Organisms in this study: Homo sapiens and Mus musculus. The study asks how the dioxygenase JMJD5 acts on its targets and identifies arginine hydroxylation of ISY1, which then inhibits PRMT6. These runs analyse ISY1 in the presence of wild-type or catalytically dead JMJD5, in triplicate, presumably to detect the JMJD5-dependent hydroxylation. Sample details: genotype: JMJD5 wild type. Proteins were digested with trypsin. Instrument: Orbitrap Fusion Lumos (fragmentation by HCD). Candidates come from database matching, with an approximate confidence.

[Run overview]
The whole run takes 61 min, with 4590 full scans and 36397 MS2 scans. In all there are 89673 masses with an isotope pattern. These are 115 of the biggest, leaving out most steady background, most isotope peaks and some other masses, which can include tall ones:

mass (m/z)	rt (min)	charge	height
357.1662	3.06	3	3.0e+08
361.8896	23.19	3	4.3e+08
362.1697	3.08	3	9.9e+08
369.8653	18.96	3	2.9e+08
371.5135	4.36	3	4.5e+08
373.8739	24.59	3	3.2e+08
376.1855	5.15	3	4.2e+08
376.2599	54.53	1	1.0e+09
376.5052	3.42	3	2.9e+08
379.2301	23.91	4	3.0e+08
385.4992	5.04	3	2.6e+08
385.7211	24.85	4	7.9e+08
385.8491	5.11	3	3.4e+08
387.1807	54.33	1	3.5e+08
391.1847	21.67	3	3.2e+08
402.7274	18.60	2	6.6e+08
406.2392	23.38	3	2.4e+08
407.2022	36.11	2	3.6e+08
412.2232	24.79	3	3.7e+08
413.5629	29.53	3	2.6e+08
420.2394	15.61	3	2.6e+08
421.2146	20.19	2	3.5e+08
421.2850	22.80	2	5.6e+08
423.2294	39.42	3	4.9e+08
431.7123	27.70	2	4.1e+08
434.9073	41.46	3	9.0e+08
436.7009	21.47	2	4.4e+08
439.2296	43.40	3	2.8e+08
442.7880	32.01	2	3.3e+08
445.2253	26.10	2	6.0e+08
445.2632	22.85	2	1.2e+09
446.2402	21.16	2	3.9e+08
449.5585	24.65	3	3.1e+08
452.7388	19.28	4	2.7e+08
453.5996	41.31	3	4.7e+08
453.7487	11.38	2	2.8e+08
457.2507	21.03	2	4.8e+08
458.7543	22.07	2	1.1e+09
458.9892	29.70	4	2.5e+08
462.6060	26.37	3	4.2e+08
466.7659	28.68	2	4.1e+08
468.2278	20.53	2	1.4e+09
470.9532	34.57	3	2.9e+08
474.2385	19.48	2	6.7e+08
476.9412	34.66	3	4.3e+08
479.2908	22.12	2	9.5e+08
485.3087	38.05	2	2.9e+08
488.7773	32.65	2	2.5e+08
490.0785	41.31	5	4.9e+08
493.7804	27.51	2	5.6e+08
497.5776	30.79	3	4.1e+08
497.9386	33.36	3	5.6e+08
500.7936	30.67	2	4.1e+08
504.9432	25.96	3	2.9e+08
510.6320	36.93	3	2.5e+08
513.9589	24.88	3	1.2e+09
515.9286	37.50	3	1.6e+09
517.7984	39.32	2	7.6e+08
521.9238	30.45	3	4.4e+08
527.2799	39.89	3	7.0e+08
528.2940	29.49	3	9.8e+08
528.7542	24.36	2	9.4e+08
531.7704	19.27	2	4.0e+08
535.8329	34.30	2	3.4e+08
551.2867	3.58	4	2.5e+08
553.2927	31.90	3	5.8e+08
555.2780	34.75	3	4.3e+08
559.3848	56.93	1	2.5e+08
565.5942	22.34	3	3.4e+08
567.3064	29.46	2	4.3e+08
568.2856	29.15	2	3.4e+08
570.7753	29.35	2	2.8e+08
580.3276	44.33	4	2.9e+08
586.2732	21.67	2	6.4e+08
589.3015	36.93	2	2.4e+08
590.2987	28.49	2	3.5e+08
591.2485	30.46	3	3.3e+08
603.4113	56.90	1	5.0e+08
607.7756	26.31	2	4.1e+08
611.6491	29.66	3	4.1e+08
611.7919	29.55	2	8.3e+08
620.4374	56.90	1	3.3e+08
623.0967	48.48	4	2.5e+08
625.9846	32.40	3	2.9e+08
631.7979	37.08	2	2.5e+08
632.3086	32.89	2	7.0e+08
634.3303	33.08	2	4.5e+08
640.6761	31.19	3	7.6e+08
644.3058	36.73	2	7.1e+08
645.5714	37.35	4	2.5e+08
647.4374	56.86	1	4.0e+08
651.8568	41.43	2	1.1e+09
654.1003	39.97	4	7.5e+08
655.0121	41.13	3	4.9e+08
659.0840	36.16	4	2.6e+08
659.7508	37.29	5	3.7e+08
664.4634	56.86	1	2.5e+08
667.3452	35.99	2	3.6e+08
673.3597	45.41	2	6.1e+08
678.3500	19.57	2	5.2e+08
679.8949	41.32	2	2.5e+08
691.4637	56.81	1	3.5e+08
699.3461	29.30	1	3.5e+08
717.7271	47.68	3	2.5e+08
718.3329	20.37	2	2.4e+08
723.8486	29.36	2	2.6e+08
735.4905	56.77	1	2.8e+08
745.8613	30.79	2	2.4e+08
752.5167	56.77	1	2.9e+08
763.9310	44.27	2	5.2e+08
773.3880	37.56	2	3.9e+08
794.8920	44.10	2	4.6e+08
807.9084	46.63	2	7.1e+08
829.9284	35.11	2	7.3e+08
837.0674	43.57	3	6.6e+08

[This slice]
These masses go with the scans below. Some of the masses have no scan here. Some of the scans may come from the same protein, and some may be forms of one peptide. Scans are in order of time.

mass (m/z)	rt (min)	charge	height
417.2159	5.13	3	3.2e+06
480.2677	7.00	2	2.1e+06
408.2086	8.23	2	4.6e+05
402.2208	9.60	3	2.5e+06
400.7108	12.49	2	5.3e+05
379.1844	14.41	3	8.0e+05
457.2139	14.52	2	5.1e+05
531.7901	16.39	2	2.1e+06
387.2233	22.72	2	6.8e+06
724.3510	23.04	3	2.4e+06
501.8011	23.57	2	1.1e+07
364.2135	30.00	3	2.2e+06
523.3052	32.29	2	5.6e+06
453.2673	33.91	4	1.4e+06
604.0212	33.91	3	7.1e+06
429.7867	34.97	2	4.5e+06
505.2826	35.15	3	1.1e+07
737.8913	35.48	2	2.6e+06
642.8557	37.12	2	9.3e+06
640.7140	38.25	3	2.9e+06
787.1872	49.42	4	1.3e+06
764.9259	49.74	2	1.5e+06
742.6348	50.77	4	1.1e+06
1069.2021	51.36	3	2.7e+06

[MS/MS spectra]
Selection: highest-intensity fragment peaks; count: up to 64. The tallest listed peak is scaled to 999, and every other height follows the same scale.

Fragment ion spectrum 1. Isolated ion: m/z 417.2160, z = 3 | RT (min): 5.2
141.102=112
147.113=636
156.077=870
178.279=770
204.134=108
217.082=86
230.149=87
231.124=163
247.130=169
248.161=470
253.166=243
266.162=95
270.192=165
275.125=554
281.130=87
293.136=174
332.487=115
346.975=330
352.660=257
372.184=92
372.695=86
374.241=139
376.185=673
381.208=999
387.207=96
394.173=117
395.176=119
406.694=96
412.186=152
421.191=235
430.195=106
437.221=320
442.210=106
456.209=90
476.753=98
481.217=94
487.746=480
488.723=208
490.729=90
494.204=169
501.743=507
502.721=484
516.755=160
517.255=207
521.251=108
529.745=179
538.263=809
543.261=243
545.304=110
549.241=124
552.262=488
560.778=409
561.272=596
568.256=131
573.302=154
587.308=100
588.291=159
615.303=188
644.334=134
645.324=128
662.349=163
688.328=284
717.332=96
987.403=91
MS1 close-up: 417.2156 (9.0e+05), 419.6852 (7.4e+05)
Ions assigned: {"y1": 147.113, "y2-18": 230.149, "y2": 248.161, "b2-17": 253.166, "b2": 270.192, "b7(2+)": 437.221, "y8(2+)": 490.729, "b8(2+)": 501.743, "b4": 517.255, "b9-18(2+)": 543.261, "b9(2+)": 552.262, "b5": 588.291, "y5-18": 644.334, "y5-17": 645.324, "y5": 662.349, "b6": 717.332}
Proposed peptides:
1. IRSC(+57.02)AERETK (prob. 0.99)
From: Protein FRG1 (FRG1, Q14331)

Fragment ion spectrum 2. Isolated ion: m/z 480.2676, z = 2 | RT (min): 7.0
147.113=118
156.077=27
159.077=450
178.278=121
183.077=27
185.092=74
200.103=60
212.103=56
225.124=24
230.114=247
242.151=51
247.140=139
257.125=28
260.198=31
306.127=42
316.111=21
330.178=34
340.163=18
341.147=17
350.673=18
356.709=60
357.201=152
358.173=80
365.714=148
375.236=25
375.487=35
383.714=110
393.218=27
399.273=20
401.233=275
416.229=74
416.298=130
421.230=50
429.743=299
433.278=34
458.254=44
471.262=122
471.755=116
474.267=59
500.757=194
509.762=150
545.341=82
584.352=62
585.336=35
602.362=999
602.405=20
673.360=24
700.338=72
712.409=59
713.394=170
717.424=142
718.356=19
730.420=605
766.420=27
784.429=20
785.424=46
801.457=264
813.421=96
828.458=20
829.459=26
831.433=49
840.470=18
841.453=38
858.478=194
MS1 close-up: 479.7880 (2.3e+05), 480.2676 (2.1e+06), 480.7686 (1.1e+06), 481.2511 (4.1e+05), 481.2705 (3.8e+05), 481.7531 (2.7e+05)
Ions assigned: {"y1": 147.113, "b2": 159.077, "internal AQ": 200.103, "b3-18": 212.103, "b3": 230.114, "internal GAQ": 257.125, "y2": 260.198, "a4": 330.178, "b4-18": 340.163, "b4-17": 341.147, "b7(2+)": 350.673, "y6-18(2+)": 356.709, "y6-17(2+)": 357.201, "b4": 358.173, "y6(2+)": 365.714, "y3-17": 399.273, "y7(2+)": 401.233, "y3": 416.298, "y8-17(2+)": 421.230, "y8(2+)": 429.743, "precursor-18(2+)": 471.262, "precursor-17(2+)": 471.755, "y4": 545.341, "y5-18": 584.352, "y5-17": 585.336, "y5": 602.362, "b7": 700.338, "y6-18": 712.409, "y6-17": 713.394, "y6": 730.420, "y7-17": 784.429, "a8": 785.424, "y7": 801.457, "b8": 813.421, "y8-18": 840.470, "y8-17": 841.453, "y8": 858.478}
Proposed peptides:
1. TGAQGERLK (prob. 0.99)
From: Kinesin-like protein KIF3B (KIF3B, O15066)

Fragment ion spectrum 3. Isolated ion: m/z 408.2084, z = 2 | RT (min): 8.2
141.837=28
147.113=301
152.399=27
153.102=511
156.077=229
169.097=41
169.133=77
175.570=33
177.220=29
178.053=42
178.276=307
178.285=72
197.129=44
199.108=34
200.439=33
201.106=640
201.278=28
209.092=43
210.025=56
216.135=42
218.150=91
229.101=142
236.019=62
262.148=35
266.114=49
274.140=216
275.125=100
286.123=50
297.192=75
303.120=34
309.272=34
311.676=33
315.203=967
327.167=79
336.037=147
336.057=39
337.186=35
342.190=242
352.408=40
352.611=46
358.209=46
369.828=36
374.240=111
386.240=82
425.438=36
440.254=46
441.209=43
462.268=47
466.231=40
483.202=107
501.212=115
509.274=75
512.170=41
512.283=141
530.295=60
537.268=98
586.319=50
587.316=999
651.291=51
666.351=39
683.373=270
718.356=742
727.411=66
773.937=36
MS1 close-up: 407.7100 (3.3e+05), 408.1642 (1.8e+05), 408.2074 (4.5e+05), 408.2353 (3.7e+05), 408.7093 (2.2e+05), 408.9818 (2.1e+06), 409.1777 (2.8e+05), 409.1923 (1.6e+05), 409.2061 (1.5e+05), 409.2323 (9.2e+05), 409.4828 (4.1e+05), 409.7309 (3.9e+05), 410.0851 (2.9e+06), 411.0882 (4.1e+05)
Ions assigned: {"y1": 147.113, "internal AP": 169.097, "a2": 201.106, "y2": 218.150, "b2": 229.101, "b3": 286.123, "y3-18": 297.192, "y3": 315.203, "internal SAPA": 327.167, "y4": 386.240, "b6-18": 483.202, "b6": 501.212, "y6-18": 512.283, "y6": 530.295, "y7": 587.316, "b8-18": 651.291, "y8": 718.356}
Proposed peptides:
1. PMGGSAPAK (prob. 0.99)
From: Cytoskeleton-associated protein 5 (CKAP5, Q14008)

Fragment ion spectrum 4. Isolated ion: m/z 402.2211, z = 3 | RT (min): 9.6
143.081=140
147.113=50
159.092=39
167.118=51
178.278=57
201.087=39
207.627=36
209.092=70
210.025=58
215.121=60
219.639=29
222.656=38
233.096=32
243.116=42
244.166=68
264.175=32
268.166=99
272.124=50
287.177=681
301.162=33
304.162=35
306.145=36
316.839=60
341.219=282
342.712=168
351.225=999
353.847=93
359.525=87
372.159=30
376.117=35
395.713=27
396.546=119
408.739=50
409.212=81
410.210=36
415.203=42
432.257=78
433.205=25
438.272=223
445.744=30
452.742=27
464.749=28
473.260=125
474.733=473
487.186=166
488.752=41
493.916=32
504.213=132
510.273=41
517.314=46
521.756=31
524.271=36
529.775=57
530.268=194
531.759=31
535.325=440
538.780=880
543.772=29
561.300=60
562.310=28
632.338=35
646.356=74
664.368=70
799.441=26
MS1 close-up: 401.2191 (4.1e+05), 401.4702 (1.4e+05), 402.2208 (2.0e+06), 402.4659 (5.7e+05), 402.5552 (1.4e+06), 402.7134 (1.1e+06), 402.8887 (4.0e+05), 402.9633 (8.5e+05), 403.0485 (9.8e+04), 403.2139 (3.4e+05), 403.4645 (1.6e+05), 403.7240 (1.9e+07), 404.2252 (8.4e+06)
Ions assigned: {"y1": 147.113, "y3-18(2+)": 207.627, "b2-17": 243.116, "y5-17(2+)": 342.712, "y5(2+)": 351.225, "y8(3+)": 359.525, "b3-17": 372.159, "internal MED": 376.117, "precursor-17(3+)": 396.546, "y6(2+)": 408.739, "y3": 432.257, "y7-17(2+)": 464.749, "y7(2+)": 473.260, "b4-17": 487.186, "b4": 504.213, "b8(2+)": 529.775, "y8-17(2+)": 530.268, "y8(2+)": 538.780, "y6-17": 799.441}
Proposed peptides:
1. KMEDLRREK (prob. 0.95)
From: Kinesin-like protein KIF3B (KIF3B, O15066)

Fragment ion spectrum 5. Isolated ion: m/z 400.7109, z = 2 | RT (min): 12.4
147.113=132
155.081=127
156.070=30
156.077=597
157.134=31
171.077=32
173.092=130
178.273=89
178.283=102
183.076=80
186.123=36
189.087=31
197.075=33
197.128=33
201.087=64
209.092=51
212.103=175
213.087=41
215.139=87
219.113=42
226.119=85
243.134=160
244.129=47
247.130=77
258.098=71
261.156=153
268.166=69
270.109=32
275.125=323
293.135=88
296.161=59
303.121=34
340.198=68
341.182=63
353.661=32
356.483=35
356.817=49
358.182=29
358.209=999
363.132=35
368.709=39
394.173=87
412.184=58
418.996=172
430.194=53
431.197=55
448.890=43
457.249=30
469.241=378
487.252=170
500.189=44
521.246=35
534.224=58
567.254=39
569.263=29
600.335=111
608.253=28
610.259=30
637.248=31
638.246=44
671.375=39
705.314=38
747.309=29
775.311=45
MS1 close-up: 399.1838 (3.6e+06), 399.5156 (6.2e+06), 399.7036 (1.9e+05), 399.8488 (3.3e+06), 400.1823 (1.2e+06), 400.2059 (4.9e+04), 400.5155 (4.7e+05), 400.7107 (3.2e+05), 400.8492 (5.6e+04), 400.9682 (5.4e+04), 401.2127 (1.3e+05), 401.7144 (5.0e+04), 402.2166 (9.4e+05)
Ions assigned: {"y1": 147.113, "a2": 173.092, "b2-18": 183.076, "b2": 201.087, "y4(2+)": 244.129, "y2": 261.156, "b3-18": 296.161, "y3-18": 340.198, "y3-17": 341.182, "y3": 358.209, "y4-18": 469.241, "y4": 487.252, "y5": 600.335, "y6": 671.375}
Proposed peptides:
1. EALEPNK (prob. 0.99)
From: Nephrocystin-1 (NPHP1, O15259)

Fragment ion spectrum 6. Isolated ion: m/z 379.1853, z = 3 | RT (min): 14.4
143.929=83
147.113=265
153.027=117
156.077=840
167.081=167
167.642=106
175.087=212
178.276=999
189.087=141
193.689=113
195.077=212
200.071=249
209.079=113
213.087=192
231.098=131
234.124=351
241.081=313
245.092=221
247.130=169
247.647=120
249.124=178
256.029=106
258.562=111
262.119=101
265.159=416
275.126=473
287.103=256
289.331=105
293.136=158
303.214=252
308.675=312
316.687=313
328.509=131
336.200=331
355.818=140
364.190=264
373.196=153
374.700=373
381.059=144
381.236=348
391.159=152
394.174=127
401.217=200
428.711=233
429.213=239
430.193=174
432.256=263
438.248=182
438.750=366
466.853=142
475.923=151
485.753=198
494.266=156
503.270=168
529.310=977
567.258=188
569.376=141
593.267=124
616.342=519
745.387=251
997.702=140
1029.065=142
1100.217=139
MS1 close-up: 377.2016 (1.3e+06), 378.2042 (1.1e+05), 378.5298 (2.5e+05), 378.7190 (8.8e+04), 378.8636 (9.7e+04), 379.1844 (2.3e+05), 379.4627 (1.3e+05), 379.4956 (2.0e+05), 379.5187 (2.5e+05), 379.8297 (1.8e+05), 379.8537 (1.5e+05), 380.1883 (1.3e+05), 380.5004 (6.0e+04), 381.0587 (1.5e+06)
Ions assigned: {"y1": 147.113, "a2": 234.124, "b2-17": 245.092, "b2": 262.119, "y4(2+)": 265.159, "y2": 303.214, "y5(2+)": 308.675, "y6-18(2+)": 364.190, "y6(2+)": 373.196, "b3": 391.159, "y7-18(2+)": 428.711, "y7-18(2+) isotope": 429.213, "y3": 432.256, "y4": 529.310, "y5": 616.342, "y6": 745.387}
Proposed peptides:
1. NFEESPERK (prob. 0.99)
From: Protein lin-54 homolog (LIN54, Q6MZP7)

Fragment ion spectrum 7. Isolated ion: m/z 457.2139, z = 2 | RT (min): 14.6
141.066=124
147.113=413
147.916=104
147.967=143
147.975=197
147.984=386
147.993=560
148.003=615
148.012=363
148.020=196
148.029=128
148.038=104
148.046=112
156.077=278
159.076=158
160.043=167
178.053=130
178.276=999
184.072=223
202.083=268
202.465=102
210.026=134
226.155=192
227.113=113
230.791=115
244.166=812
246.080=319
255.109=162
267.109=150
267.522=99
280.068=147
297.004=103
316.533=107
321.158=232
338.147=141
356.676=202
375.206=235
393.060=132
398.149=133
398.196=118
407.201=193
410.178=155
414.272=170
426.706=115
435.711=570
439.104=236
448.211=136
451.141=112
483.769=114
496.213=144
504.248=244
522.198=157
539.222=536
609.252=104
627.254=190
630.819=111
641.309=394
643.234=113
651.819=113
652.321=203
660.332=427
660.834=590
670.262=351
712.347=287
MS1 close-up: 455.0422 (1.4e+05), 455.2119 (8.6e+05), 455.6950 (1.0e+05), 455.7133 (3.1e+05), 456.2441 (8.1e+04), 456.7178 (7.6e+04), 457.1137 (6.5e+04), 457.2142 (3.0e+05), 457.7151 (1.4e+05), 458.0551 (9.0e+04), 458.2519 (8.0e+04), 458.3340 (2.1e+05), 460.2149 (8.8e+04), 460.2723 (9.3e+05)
Ions assigned: {"y1": 147.113, "b2-18": 184.072, "b2": 202.083, "y2-18": 226.155, "y2": 244.166, "b3-18": 255.109, "y5(2+)": 321.158, "internal AHE": 338.147, "y6(2+)": 356.676, "y3": 375.206, "internal HEM": 398.149, "y7-18(2+)": 398.196, "y7(2+)": 407.201, "b4": 410.178, "precursor-18(2+)": 448.211, "y4": 504.248, "b5": 539.222, "y5": 641.309, "b6": 670.262, "y6": 712.347}
Proposed peptides:
1. (+43.01)-GTAHEMPK (prob. 0.80)
2. anything else (prob. 0.20)
From: Kinesin-like protein KIF3B (KIF3B, O15066), if the peptide is right

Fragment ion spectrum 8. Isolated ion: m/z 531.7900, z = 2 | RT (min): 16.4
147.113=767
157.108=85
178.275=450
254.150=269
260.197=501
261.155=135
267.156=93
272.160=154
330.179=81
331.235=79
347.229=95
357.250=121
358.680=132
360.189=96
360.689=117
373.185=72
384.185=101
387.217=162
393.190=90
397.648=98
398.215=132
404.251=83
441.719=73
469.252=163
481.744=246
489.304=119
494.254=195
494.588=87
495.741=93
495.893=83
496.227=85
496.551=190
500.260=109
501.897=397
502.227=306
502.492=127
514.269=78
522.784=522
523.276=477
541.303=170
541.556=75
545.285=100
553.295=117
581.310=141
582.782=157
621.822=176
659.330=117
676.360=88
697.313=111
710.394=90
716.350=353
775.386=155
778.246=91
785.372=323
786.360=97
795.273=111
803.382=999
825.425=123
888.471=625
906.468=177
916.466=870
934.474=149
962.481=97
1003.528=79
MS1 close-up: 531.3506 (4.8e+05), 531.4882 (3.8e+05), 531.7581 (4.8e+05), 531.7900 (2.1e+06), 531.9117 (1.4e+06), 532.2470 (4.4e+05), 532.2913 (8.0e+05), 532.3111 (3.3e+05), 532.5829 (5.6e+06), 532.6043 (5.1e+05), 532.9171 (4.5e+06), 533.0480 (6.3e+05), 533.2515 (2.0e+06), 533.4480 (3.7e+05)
Ions assigned: {"y1": 147.113, "y2": 260.197, "y3": 347.229, "b7(2+)": 358.680, "b3": 387.217, "b8-18(2+)": 393.190, "y4": 404.251, "precursor-18(2+)": 522.784, "precursor-17(2+)": 523.276, "b5": 545.285, "b6": 659.330, "y7": 676.360, "b7": 716.350, "a8": 775.386, "b8-18": 785.372, "b8-17": 786.360, "b8": 803.382, "a9": 888.471, "y9": 906.468, "b9": 916.466}
Proposed peptides:
1. RMVTGNGSLK (prob. 0.99)
From: DNA mismatch repair protein Msh6 (MSH6, P52701)

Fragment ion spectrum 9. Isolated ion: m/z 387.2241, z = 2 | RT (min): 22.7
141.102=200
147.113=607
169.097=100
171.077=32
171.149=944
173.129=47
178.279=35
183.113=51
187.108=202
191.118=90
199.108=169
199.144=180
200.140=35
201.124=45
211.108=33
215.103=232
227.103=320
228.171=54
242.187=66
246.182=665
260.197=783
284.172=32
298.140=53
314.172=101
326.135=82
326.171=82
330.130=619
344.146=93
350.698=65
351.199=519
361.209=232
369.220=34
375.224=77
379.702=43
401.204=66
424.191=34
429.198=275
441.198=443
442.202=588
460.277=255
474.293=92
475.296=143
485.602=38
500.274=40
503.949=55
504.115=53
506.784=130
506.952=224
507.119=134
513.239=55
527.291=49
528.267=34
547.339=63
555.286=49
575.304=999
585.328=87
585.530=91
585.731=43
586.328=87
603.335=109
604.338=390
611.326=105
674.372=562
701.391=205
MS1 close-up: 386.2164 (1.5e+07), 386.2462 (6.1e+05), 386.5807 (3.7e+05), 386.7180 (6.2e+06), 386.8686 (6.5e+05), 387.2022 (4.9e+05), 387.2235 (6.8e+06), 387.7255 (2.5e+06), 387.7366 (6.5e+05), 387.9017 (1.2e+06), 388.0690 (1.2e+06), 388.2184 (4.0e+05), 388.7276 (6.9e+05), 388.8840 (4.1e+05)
Ions assigned: {"y1": 147.113, "a2": 171.149, "b2": 199.144, "y2-18": 228.171, "y2": 246.182, "b3": 314.172, "internal DVD": 330.130, "y3": 361.209, "internal VDVD": 429.198, "y4": 460.277, "a5": 500.274, "b5": 528.267, "y5": 575.304, "y6": 674.372}
Proposed peptides:
1. VVDVDVK (prob. 0.90)
From: Kinesin-like protein KIF3B (KIF3B, O15066)

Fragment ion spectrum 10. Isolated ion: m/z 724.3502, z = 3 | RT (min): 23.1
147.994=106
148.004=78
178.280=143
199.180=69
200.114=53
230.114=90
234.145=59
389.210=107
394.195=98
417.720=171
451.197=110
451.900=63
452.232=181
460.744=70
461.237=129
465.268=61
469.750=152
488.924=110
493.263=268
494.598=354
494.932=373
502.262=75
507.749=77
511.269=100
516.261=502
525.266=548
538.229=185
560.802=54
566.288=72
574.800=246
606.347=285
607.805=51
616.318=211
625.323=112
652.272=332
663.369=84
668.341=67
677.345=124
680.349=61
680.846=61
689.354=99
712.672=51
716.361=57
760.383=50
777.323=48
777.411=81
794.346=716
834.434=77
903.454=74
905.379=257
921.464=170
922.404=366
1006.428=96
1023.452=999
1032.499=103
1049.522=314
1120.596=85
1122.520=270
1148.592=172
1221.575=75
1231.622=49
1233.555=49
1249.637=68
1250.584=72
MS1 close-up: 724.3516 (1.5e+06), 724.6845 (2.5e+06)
Ions assigned: nothing assigned
Proposed peptides: unidentified

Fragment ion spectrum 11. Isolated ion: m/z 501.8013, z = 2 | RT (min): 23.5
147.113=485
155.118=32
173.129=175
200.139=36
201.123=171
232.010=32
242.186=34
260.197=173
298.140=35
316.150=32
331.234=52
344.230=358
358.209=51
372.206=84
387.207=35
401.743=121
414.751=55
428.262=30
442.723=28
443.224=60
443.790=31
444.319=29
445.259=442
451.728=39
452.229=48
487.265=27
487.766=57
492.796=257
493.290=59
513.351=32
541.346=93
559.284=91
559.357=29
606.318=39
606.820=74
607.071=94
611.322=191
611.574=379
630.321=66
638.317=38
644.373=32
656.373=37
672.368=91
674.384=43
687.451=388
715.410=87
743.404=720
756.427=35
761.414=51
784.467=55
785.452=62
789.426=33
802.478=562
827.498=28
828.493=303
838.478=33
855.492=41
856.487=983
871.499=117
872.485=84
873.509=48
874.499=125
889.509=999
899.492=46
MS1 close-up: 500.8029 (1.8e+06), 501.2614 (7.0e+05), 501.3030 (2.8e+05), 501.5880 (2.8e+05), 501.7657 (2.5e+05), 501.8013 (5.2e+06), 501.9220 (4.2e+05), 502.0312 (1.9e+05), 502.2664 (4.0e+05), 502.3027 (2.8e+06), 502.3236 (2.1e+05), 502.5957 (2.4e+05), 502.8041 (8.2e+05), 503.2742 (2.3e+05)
Ions assigned: {"y1": 147.113, "a2": 173.129, "b2": 201.123, "y2-18": 242.186, "y2": 260.197, "b3-18": 298.140, "b3": 316.150, "y3": 331.234, "y6(2+)": 344.230, "b7(2+)": 372.206, "y7(2+)": 401.743, "internal SRIA": 428.262, "y4": 444.319, "y8(2+)": 445.259, "precursor-18(2+)": 492.796, "precursor-17(2+)": 493.290, "b5": 559.284, "a6": 644.373, "b6": 672.368, "y6": 687.451, "a7": 715.410, "b7": 743.404, "y7-18": 784.467, "y7-17": 785.452, "y7": 802.478, "a8": 828.493, "b8-18": 838.478, "b8": 856.487, "y8-18": 871.499, "y8-17": 872.485, "y8": 889.509}
Proposed peptides:
1. LSDSRIALK (prob. 0.99)
From: Protein FRG1 (FRG1, Q14331)

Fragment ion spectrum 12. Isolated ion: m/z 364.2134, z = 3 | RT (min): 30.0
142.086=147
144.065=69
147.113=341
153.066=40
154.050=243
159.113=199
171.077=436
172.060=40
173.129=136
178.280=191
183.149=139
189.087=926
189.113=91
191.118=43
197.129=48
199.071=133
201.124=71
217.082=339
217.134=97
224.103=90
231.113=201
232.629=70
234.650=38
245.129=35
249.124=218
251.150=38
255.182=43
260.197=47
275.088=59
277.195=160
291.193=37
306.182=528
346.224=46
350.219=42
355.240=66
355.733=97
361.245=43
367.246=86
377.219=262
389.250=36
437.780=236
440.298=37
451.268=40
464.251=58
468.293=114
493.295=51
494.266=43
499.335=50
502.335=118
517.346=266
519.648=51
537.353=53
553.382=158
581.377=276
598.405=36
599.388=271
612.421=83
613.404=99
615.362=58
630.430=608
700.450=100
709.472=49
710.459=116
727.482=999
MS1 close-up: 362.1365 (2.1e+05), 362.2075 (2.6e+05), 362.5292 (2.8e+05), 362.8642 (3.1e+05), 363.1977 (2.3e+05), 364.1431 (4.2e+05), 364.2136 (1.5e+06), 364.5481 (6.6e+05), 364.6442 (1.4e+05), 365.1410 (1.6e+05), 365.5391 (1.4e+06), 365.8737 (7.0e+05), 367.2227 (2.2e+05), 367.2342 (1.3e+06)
Ions assigned: {"y1": 147.113, "a2": 189.087, "b2-18": 199.071, "b2": 217.082, "internal FP-28": 217.134, "internal FP": 245.129, "y2": 260.197, "y6-18(2+)": 355.240, "y6-17(2+)": 355.733, "y3": 361.245, "internal PIR": 367.246, "y7(2+)": 437.780, "b8-17(2+)": 464.251, "internal PIRT": 468.293, "y8-18(2+)": 493.295, "y4-18": 499.335, "y4": 517.346, "internal PIRTL": 581.377, "y5-18": 612.421, "y5-17": 613.404, "y5": 630.430, "y6-18": 709.472, "y6-17": 710.459, "y6": 727.482}
Proposed peptides:
1. SEFPIRTLK (prob. 0.99)
From: Cytoskeleton-associated protein 5 (CKAP5, Q14008)

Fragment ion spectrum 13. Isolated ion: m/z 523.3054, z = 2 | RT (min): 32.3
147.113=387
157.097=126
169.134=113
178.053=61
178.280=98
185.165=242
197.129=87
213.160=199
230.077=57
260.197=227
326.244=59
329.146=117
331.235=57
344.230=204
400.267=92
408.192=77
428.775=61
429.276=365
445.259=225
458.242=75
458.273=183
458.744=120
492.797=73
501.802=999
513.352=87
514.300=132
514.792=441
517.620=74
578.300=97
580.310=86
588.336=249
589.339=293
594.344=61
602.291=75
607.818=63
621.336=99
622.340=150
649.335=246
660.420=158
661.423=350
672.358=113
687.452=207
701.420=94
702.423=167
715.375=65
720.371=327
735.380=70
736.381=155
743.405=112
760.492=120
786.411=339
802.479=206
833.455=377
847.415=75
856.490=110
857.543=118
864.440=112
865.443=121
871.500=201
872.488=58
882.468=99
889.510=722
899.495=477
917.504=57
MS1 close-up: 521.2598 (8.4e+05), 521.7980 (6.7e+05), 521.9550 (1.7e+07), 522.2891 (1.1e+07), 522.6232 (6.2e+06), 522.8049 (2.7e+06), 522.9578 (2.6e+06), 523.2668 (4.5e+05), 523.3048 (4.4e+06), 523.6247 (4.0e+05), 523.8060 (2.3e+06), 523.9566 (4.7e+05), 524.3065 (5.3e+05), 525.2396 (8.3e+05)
Against scan 11, this peptide measures about 43.01 Da heavier. The peaks in common include scan 11's y1, y2, y3, y6, y6(2+), y7, y8 and y8(2+). Moved by the same mass: that scan's b5 to 602.291, b6 to 715.375, b7 to 786.411, b8 to 899.495.
Ions assigned: {"y1": 147.113, "b1": 157.097, "y2": 260.197, "y3": 331.235, "y6(2+)": 344.230, "y8(2+)": 445.259, "precursor-18(2+)": 514.300, "precursor-17(2+)": 514.792, "b5": 602.291, "y6": 687.452, "b6": 715.375, "b7": 786.411, "y7": 802.479, "y8-18": 871.500, "y8-17": 872.488, "b8-17": 882.468, "y8": 889.510, "b8": 899.495}
Proposed peptides:
1. (+43.01)-LSDSRIALK (prob. 0.90)
From: Protein FRG1 (FRG1, Q14331)

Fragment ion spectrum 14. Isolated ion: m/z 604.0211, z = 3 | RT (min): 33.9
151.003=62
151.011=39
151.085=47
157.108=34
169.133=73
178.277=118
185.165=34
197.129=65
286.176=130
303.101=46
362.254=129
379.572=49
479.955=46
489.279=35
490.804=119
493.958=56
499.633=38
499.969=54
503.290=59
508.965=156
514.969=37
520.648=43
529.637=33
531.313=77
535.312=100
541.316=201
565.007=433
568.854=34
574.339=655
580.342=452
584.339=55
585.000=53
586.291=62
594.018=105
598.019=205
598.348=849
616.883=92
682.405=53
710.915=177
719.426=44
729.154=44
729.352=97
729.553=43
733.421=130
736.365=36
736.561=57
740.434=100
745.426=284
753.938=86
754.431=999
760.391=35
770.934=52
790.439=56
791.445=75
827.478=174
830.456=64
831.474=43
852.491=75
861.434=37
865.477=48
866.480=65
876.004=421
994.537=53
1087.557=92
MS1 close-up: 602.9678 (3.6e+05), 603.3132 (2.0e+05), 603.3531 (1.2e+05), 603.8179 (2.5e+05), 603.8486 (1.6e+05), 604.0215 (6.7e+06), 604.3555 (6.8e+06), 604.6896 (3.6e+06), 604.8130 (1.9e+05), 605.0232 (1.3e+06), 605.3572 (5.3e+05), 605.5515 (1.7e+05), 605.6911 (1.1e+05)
Ions assigned: {"internal PV-28": 169.133, "internal PV": 197.129, "y3": 286.176, "b6(2+)": 362.254, "b8(2+)": 490.804, "b9(2+)": 568.854, "precursor-18(3+)": 598.019, "precursor-17(3+)": 598.348, "b10-17(2+)": 616.883, "b11-17(2+)": 682.405, "b12-17(2+)": 710.915, "b12(2+)": 719.426, "b13-18(2+)": 753.938, "b13-17(2+)": 754.431, "y14(2+)": 770.934, "y15(2+)": 827.478, "y8": 830.456, "b15-17(2+)": 852.491, "y10": 1087.557}
Proposed peptides:
1. RLIALRQERLMGSPVA (prob. 0.90)
From: Serine/Arginine-related protein 53 (RSRC1, Q96IZ7)

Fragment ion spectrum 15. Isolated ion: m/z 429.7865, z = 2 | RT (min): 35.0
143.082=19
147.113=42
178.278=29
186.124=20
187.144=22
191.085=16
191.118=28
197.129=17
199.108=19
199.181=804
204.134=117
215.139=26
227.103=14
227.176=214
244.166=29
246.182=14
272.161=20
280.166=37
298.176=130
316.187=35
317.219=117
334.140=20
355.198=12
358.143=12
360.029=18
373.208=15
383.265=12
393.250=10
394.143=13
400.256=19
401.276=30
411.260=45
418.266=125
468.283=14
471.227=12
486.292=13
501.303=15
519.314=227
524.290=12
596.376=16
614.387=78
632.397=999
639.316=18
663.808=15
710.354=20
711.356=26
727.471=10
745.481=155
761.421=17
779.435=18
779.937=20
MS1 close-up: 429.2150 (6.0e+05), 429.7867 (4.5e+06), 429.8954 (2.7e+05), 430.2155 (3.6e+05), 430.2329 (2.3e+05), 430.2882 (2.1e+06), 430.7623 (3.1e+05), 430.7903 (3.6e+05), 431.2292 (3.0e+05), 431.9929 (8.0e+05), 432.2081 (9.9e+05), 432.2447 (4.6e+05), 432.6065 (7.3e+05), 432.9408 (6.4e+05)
Ions assigned: {"y1": 147.113, "y2-18": 186.124, "internal LT-28": 187.144, "internal LT-18": 197.129, "a2": 199.181, "y2": 204.134, "internal LT": 215.139, "b2": 227.176, "internal TLG": 272.161, "internal LTT-18": 298.176, "internal LTT": 316.187, "y3": 317.219, "internal TTLG": 373.208, "y4-18": 400.256, "y4": 418.266, "y5-18": 501.303, "y5": 519.314, "y6-18": 614.387, "y6": 632.397, "y7-18": 727.471, "y7": 745.481}
Proposed peptides:
1. LILTTLGK (prob. 0.99)
From: Protein lin-54 homolog (LIN54, Q6MZP7)

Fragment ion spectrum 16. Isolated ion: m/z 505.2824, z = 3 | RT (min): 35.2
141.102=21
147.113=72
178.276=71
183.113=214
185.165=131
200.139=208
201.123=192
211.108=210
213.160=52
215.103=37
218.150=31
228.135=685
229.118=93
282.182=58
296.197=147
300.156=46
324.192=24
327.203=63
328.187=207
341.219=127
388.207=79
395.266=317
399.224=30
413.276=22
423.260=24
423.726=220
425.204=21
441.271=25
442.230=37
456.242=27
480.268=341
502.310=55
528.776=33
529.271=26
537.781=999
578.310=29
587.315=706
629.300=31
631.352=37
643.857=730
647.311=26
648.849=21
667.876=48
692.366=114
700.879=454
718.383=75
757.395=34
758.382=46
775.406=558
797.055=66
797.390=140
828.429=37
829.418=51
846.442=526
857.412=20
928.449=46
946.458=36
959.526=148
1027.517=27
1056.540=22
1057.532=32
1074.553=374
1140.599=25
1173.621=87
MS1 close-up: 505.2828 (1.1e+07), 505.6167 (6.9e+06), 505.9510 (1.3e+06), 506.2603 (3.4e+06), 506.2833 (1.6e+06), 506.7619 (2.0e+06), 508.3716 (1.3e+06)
Ions assigned: {"y1": 147.113, "internal LV-28": 185.165, "a2": 200.139, "y2-17": 201.123, "b2-17": 211.108, "internal LV": 213.160, "internal VD": 215.103, "y2": 218.150, "b2": 228.135, "internal DL": 229.118, "internal DLA": 300.156, "b3-17": 324.192, "internal NLV": 327.203, "internal LVD": 328.187, "b3": 341.219, "y7(2+)": 388.207, "internal VDLA": 399.224, "b4-17": 423.260, "y8(2+)": 423.726, "internal LVDL": 441.271, "internal NLVD": 442.230, "y9(2+)": 480.268, "y4": 502.310, "y10-18(2+)": 528.776, "y10-17(2+)": 529.271, "y10(2+)": 537.781, "y11-18(2+)": 578.310, "y11(2+)": 587.315, "y5": 631.352, "y12(2+)": 643.857, "b12(2+)": 648.849, "y13-17(2+)": 692.366, "y13(2+)": 700.879, "y6": 718.383, "y7-18": 757.395, "y7-17": 758.382, "y7": 775.406, "y8-18": 828.429, "y8-17": 829.418, "y8": 846.442, "y9": 959.526, "y10-18": 1056.540, "y10-17": 1057.532, "y10": 1074.553, "y11": 1173.621}
Proposed peptides:
1. LNLVDLAGSERQAK (prob. 0.99)
From: Kinesin-like protein KIF3B (KIF3B, O15066)

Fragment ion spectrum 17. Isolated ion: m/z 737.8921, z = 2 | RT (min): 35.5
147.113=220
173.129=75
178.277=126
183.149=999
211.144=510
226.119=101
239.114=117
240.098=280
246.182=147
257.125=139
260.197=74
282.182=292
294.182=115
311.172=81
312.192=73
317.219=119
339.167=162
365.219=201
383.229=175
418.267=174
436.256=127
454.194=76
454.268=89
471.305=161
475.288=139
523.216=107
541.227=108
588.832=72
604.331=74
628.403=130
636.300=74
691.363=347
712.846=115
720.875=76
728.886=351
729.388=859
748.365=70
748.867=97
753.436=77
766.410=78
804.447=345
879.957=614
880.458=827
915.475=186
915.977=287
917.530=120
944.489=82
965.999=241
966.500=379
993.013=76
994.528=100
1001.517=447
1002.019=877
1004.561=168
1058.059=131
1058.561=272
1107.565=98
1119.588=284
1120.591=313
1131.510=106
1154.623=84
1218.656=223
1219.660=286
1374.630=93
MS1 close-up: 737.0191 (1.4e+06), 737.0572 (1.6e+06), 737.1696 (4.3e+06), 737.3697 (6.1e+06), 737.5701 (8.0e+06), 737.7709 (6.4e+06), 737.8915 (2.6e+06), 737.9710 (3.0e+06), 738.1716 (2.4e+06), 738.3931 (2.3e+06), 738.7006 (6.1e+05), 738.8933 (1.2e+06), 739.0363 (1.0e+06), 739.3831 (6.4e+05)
Ions assigned: {"y1": 147.113, "b2-18": 239.114, "b2-17": 240.098, "b2": 257.125, "y2": 260.197, "b3-17": 339.167, "b4-17": 454.194, "y4": 475.288, "b5-17": 541.227, "y5": 604.331, "y6": 691.363, "precursor-18(2+)": 728.886, "b7-18": 766.410, "y7": 804.447, "y8": 917.530, "y9": 1004.561, "y10": 1119.588, "y10 isotope": 1120.591, "y11": 1218.656, "y11 isotope": 1219.660}
Proposed peptides:
1. QQVDSLLSESQLK (prob. 0.99)
From: Nephrocystin-1 (NPHP1, O15259)

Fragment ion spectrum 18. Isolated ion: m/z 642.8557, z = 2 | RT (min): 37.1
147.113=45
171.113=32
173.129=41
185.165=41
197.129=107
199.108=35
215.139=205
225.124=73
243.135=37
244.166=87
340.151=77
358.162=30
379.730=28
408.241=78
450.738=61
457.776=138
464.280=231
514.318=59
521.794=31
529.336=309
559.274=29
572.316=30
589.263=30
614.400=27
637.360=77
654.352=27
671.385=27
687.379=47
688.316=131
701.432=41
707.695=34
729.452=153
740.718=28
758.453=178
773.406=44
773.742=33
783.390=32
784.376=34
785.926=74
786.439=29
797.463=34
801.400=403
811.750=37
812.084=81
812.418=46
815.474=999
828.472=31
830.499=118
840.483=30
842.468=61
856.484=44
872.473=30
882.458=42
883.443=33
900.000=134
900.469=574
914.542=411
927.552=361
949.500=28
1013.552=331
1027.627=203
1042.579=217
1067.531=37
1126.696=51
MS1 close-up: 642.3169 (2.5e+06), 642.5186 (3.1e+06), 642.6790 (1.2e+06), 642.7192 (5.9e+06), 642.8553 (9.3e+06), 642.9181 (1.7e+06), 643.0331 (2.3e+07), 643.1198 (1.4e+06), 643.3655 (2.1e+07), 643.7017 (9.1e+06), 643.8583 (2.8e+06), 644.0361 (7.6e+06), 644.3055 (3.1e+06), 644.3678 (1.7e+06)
Ions assigned: {"y1": 147.113, "a2": 215.139, "b2-18": 225.124, "b2": 243.135, "b3-18": 340.151, "b3": 358.162, "y9(2+)": 464.280, "y10(2+)": 521.794, "y5": 529.336, "y7": 729.452, "y8": 830.499, "y9": 927.552, "y10": 1042.579}
Proposed peptides:
1. EIDPTSIPTAIK (prob. 0.99)
From: Serine/Arginine-related protein 53 (RSRC1, Q96IZ7)
Further peaks fit a co-eluting peptide: KSDIDEIVLVGGSTRIPK/3 at m/z 643.03, with y2 244.166, b5 559.274, y5 614.400, b6 688.316, y6 701.432, y7 758.453, b7 801.400, y8 815.474, b8 900.469, y9 914.542, b9 1013.552, y10 1027.627, y11 1126.696

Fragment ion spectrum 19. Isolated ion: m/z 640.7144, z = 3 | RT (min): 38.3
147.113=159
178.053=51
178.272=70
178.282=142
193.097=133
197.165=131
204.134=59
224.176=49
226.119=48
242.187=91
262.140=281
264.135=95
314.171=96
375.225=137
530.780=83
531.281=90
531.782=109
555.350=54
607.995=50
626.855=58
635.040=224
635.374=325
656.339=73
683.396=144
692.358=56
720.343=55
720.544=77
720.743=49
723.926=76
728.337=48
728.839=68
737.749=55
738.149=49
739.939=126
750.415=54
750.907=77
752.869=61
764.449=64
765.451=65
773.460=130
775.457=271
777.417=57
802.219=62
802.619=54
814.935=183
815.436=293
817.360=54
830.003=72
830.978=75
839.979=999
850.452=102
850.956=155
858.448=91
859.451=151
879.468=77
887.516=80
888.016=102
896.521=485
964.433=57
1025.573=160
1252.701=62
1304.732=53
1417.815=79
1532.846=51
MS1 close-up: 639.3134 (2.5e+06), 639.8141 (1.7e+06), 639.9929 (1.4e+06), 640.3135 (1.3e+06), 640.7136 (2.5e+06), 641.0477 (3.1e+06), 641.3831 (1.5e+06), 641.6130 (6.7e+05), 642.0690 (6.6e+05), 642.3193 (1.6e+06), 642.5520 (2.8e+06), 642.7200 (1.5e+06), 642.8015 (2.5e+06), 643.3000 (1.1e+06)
Ions assigned: {"y1": 147.113, "b2-18": 224.176, "b2": 242.187, "y2": 262.140, "internal IEA": 314.171, "y3": 375.225, "b5": 555.350, "y11(2+)": 626.855, "precursor-17(3+)": 635.040, "precursor-17(3+) isotope": 635.374, "y12(2+)": 683.396, "b13(2+)": 723.926, "y13(2+)": 739.939, "b14-18(2+)": 764.449, "b7-17": 765.451, "b14(2+)": 773.460, "y14(2+)": 775.457, "b15(2+)": 830.003, "y15-18(2+)": 830.978, "y15(2+)": 839.979, "b16(2+)": 887.516, "y16-17(2+)": 888.016, "y16(2+)": 896.521, "y9": 1025.573, "y11": 1252.701}
Proposed peptides:
1. KIEALLNLPRNPSVIDK (prob. 0.99)
From: Complex I assembly factor TIMMDC1, mitochondrial (TIMMDC1, Q9NPL8)

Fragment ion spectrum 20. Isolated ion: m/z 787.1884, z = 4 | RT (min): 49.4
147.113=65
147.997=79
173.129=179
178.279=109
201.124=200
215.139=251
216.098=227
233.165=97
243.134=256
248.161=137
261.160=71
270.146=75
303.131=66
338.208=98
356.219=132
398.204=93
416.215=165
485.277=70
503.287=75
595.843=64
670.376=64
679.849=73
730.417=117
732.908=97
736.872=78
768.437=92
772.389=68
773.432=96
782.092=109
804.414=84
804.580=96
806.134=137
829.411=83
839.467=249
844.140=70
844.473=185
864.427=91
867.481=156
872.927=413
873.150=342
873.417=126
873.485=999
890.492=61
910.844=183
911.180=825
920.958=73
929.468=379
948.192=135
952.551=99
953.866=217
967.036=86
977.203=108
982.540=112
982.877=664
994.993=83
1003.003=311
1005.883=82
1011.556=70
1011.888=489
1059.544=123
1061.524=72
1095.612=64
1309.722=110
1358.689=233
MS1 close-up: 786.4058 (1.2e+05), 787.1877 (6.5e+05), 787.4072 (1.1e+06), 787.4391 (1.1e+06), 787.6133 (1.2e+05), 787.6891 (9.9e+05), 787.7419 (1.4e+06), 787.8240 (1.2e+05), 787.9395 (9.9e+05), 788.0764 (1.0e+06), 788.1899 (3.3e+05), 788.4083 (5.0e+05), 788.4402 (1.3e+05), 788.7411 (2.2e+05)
Ions assigned: {"y1": 147.113, "a2": 173.129, "b2": 201.124, "y2": 248.161, "b3-18": 270.146, "internal SSQ": 303.131, "b4-18": 398.204, "b4": 416.215, "y7": 839.467, "y24(3+)": 844.140, "y24(3+) isotope": 844.473, "y17(2+)": 867.481, "y25(3+)": 873.150, "y25(3+) isotope": 873.485, "y26(3+)": 910.844, "y8": 952.551, "y28(3+)": 982.540, "y29(3+)": 1011.556}
Proposed peptides:
1. LSSQISDLLTRPTPALNSGGGKLPFTFVTK (prob. 0.90)
From: Protein lin-54 homolog (LIN54, Q6MZP7)
Further peaks fit a co-eluting peptide: ELLFLSNANPSLLERHC(+57.02)AYL/3 at m/z 787.41, with b2 243.134, b3 356.219, b4 503.287, y8 1061.524, y11 1358.689

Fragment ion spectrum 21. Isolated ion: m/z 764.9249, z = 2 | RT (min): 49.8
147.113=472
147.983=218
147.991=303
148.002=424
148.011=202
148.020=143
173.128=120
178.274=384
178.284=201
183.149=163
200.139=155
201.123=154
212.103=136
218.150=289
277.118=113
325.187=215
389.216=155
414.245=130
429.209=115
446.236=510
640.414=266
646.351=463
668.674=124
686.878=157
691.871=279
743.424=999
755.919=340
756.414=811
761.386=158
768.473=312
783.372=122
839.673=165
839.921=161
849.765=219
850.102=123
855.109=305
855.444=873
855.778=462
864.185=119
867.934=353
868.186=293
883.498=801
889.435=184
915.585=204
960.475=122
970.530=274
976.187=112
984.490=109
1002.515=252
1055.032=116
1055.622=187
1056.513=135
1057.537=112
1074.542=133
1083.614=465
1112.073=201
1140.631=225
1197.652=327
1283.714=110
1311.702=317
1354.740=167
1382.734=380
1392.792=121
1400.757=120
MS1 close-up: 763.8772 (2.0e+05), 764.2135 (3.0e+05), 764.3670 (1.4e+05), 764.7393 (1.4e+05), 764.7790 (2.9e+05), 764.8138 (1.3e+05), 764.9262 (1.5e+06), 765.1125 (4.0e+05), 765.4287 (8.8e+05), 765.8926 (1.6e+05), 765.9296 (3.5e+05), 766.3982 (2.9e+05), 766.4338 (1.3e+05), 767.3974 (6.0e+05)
Ions assigned: {"y1": 147.113, "y2-18": 200.139, "y2-17": 201.123, "y2": 218.150, "y4": 389.216, "b3": 414.245, "y5-17": 429.209, "y5": 446.236, "b5": 640.414, "y7": 646.351, "y13(2+)": 686.878, "b13(2+)": 691.871, "precursor-18(2+)": 755.919, "precursor-17(2+)": 756.414, "y8": 761.386, "b6": 768.473, "b7": 883.498, "y9": 889.435, "b8": 970.530, "y10": 1002.515, "a9": 1055.622, "b9": 1083.614, "b10": 1140.631, "b11": 1197.652, "b12": 1311.702, "y13-18": 1354.740, "b13": 1382.734}
Proposed peptides:
1. (+43.01)-LTRLLQDSLGGNAK (prob. 0.80)
2. anything else (prob. 0.20)
From: Kinesin-like protein KIF3B (KIF3B, O15066) (or a close relative), if the peptide is right

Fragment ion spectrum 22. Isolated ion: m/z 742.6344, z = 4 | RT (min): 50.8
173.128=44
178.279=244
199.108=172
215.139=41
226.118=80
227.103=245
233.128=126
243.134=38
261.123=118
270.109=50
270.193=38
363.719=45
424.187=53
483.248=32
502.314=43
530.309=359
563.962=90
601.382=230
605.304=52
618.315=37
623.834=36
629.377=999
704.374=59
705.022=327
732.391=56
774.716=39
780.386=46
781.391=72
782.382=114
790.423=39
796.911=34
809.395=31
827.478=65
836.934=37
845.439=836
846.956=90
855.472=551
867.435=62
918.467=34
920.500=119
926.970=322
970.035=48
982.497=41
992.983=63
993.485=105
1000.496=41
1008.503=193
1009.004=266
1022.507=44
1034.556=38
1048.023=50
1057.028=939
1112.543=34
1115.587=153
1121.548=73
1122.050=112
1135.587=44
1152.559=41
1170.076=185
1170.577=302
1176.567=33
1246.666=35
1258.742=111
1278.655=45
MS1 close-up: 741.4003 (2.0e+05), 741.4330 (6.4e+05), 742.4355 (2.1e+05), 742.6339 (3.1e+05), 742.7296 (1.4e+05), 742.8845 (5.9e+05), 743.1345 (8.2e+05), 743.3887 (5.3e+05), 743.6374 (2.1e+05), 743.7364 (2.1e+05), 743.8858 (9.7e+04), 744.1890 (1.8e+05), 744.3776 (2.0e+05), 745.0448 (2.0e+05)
Ions assigned: {"internal PE-28": 199.108, "internal EL-28": 215.139, "internal PE": 227.103, "internal PY-28": 233.128, "internal EL": 243.134, "internal PY": 261.123, "b2": 270.193, "b6(2+)": 363.719, "internal PYY": 424.187, "a4": 502.314, "b4": 530.309, "y14(3+)": 563.962, "a5": 601.382, "y15(3+)": 618.315, "b5": 629.377, "y17(3+)": 705.022, "y12(2+)": 732.391, "y19(3+)": 780.386, "y13(2+)": 796.911, "a7": 827.478, "y14(2+)": 845.439, "b7": 855.472, "y15(2+)": 926.970, "y16(2+)": 1008.503, "y16(2+) isotope": 1009.004, "y17-18(2+)": 1048.023, "y17(2+)": 1057.028, "y18-18(2+)": 1112.543, "b9": 1115.587, "y18(2+)": 1121.548, "y18(2+) isotope": 1122.050, "y19(2+)": 1170.076, "y19(2+) isotope": 1170.577, "b10": 1278.655}
Proposed peptides:
1. RLPYVPEPYYPESGWDRLRELFGK (prob. 0.90)
From: Complex I assembly factor TIMMDC1, mitochondrial (TIMMDC1, Q9NPL8)

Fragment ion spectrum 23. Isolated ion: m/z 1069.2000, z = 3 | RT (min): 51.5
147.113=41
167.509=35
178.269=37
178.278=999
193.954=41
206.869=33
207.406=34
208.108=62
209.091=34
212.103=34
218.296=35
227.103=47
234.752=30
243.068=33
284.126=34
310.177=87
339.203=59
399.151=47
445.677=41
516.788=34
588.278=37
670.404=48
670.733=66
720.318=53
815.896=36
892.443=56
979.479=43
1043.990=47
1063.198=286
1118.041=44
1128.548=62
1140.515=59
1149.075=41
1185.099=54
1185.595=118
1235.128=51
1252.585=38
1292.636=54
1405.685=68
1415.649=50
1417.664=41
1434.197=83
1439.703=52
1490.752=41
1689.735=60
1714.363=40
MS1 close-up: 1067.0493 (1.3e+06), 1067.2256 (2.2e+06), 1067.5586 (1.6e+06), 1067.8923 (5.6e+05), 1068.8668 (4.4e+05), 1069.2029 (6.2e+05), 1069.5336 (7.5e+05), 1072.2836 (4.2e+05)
Ions assigned: {"y1": 147.113, "b2-18": 208.108, "b2-17": 209.091, "internal GPE": 284.126, "y2": 310.177, "b3": 339.203, "internal GPED": 399.151, "b7-17": 720.318, "y7": 892.443, "y8": 979.479, "y17(2+)": 1043.990, "precursor-18(3+)": 1063.198, "b21-17(2+)": 1149.075, "y20(2+)": 1185.595, "y21(2+)": 1235.128, "y10": 1252.585, "y22(2+)": 1292.636, "y24(2+)": 1405.685, "y11": 1415.649, "y25(2+)": 1434.197, "b26-18(2+)": 1439.703, "y26(2+)": 1490.752}
Proposed peptides:
1. QPIGPEDVLGLQ(+0.98)RITGDYLC(+57.02)SPEENIYK (prob. 0.65)
2. anything else (prob. 0.35)
From: Protein unc-119 homolog A (UNC119, Q13432), if the peptide is right

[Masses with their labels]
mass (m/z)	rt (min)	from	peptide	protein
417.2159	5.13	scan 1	IRSC(+57.02)AERETK	FRG1
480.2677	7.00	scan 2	TGAQGERLK	KIF3B
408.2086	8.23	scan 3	PMGGSAPAK	CKAP5
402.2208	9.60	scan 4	KMEDLRREK	KIF3B
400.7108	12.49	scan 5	EALEPNK	NPHP1
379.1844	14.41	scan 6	NFEESPERK	LIN54
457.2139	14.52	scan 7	(+43.01)-GTAHEMPK (uncertain)	KIF3B, if the peptide is right
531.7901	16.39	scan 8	RMVTGNGSLK	MSH6
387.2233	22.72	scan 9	VVDVDVK	KIF3B
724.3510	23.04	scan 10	not assigned	-
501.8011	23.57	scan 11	LSDSRIALK	FRG1
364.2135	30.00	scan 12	SEFPIRTLK	CKAP5
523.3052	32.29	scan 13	(+43.01)-LSDSRIALK	FRG1
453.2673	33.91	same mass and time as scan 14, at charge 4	RLIALRQERLMGSPVA	RSRC1
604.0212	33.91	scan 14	RLIALRQERLMGSPVA	RSRC1
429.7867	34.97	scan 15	LILTTLGK	LIN54
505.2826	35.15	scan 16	LNLVDLAGSERQAK	KIF3B
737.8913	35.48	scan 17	QQVDSLLSESQLK	NPHP1
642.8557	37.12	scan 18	EIDPTSIPTAIK	RSRC1
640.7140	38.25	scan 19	KIEALLNLPRNPSVIDK	TIMMDC1
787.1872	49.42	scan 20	LSSQISDLLTRPTPALNSGGGKLPFTFVTK	LIN54
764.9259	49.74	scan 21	(+43.01)-LTRLLQDSLGGNAK (uncertain)	KIF3B (or a close relative), if the peptide is right
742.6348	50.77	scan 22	RLPYVPEPYYPESGWDRLRELFGK	TIMMDC1
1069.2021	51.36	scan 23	QPIGPEDVLGLQ(+0.98)RITGDYLC(+57.02)SPEENIYK (uncertain)	UNC119, if the peptide is right

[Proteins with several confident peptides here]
- Scans 1, 11 and 13: 2 peptides of Protein FRG1 (FRG1, Q14331). These scans cover residues 102-110 and 180-189 of its 258 residues.
- Scans 2, 4, 9 and 16: 4 peptides of Kinesin-like protein KIF3B (KIF3B, O15066). These scans cover residues 31-37, 241-263 and 449-457 of its 747 residues. Scans 7 and 21 may belong here too.
- Scans 3 and 12: 2 peptides of Cytoskeleton-associated protein 5 (CKAP5, Q14008). These scans cover residues 1094-1102 and 1753-1761 of its 2032 residues.
- Scans 5 and 17: 2 peptides of Nephrocystin-1 (NPHP1, O15259). These scans cover residues 22-41 of its 732 residues.
- Scans 6, 15 and 20: 3 peptides of Protein lin-54 homolog (LIN54, Q6MZP7). These scans cover residues 140-147, 631-639 and 662-691 of its 749 residues.
- Scans 14 and 18: 2 peptides of Serine/Arginine-related protein 53 (RSRC1, Q96IZ7). These scans cover residues 282-293 and 319-334 of its 334 residues.
- Scans 19 and 22: 2 peptides of Complex I assembly factor TIMMDC1, mitochondrial (TIMMDC1, Q9NPL8). These scans cover residues 41-64 and 265-281 of its 285 residues.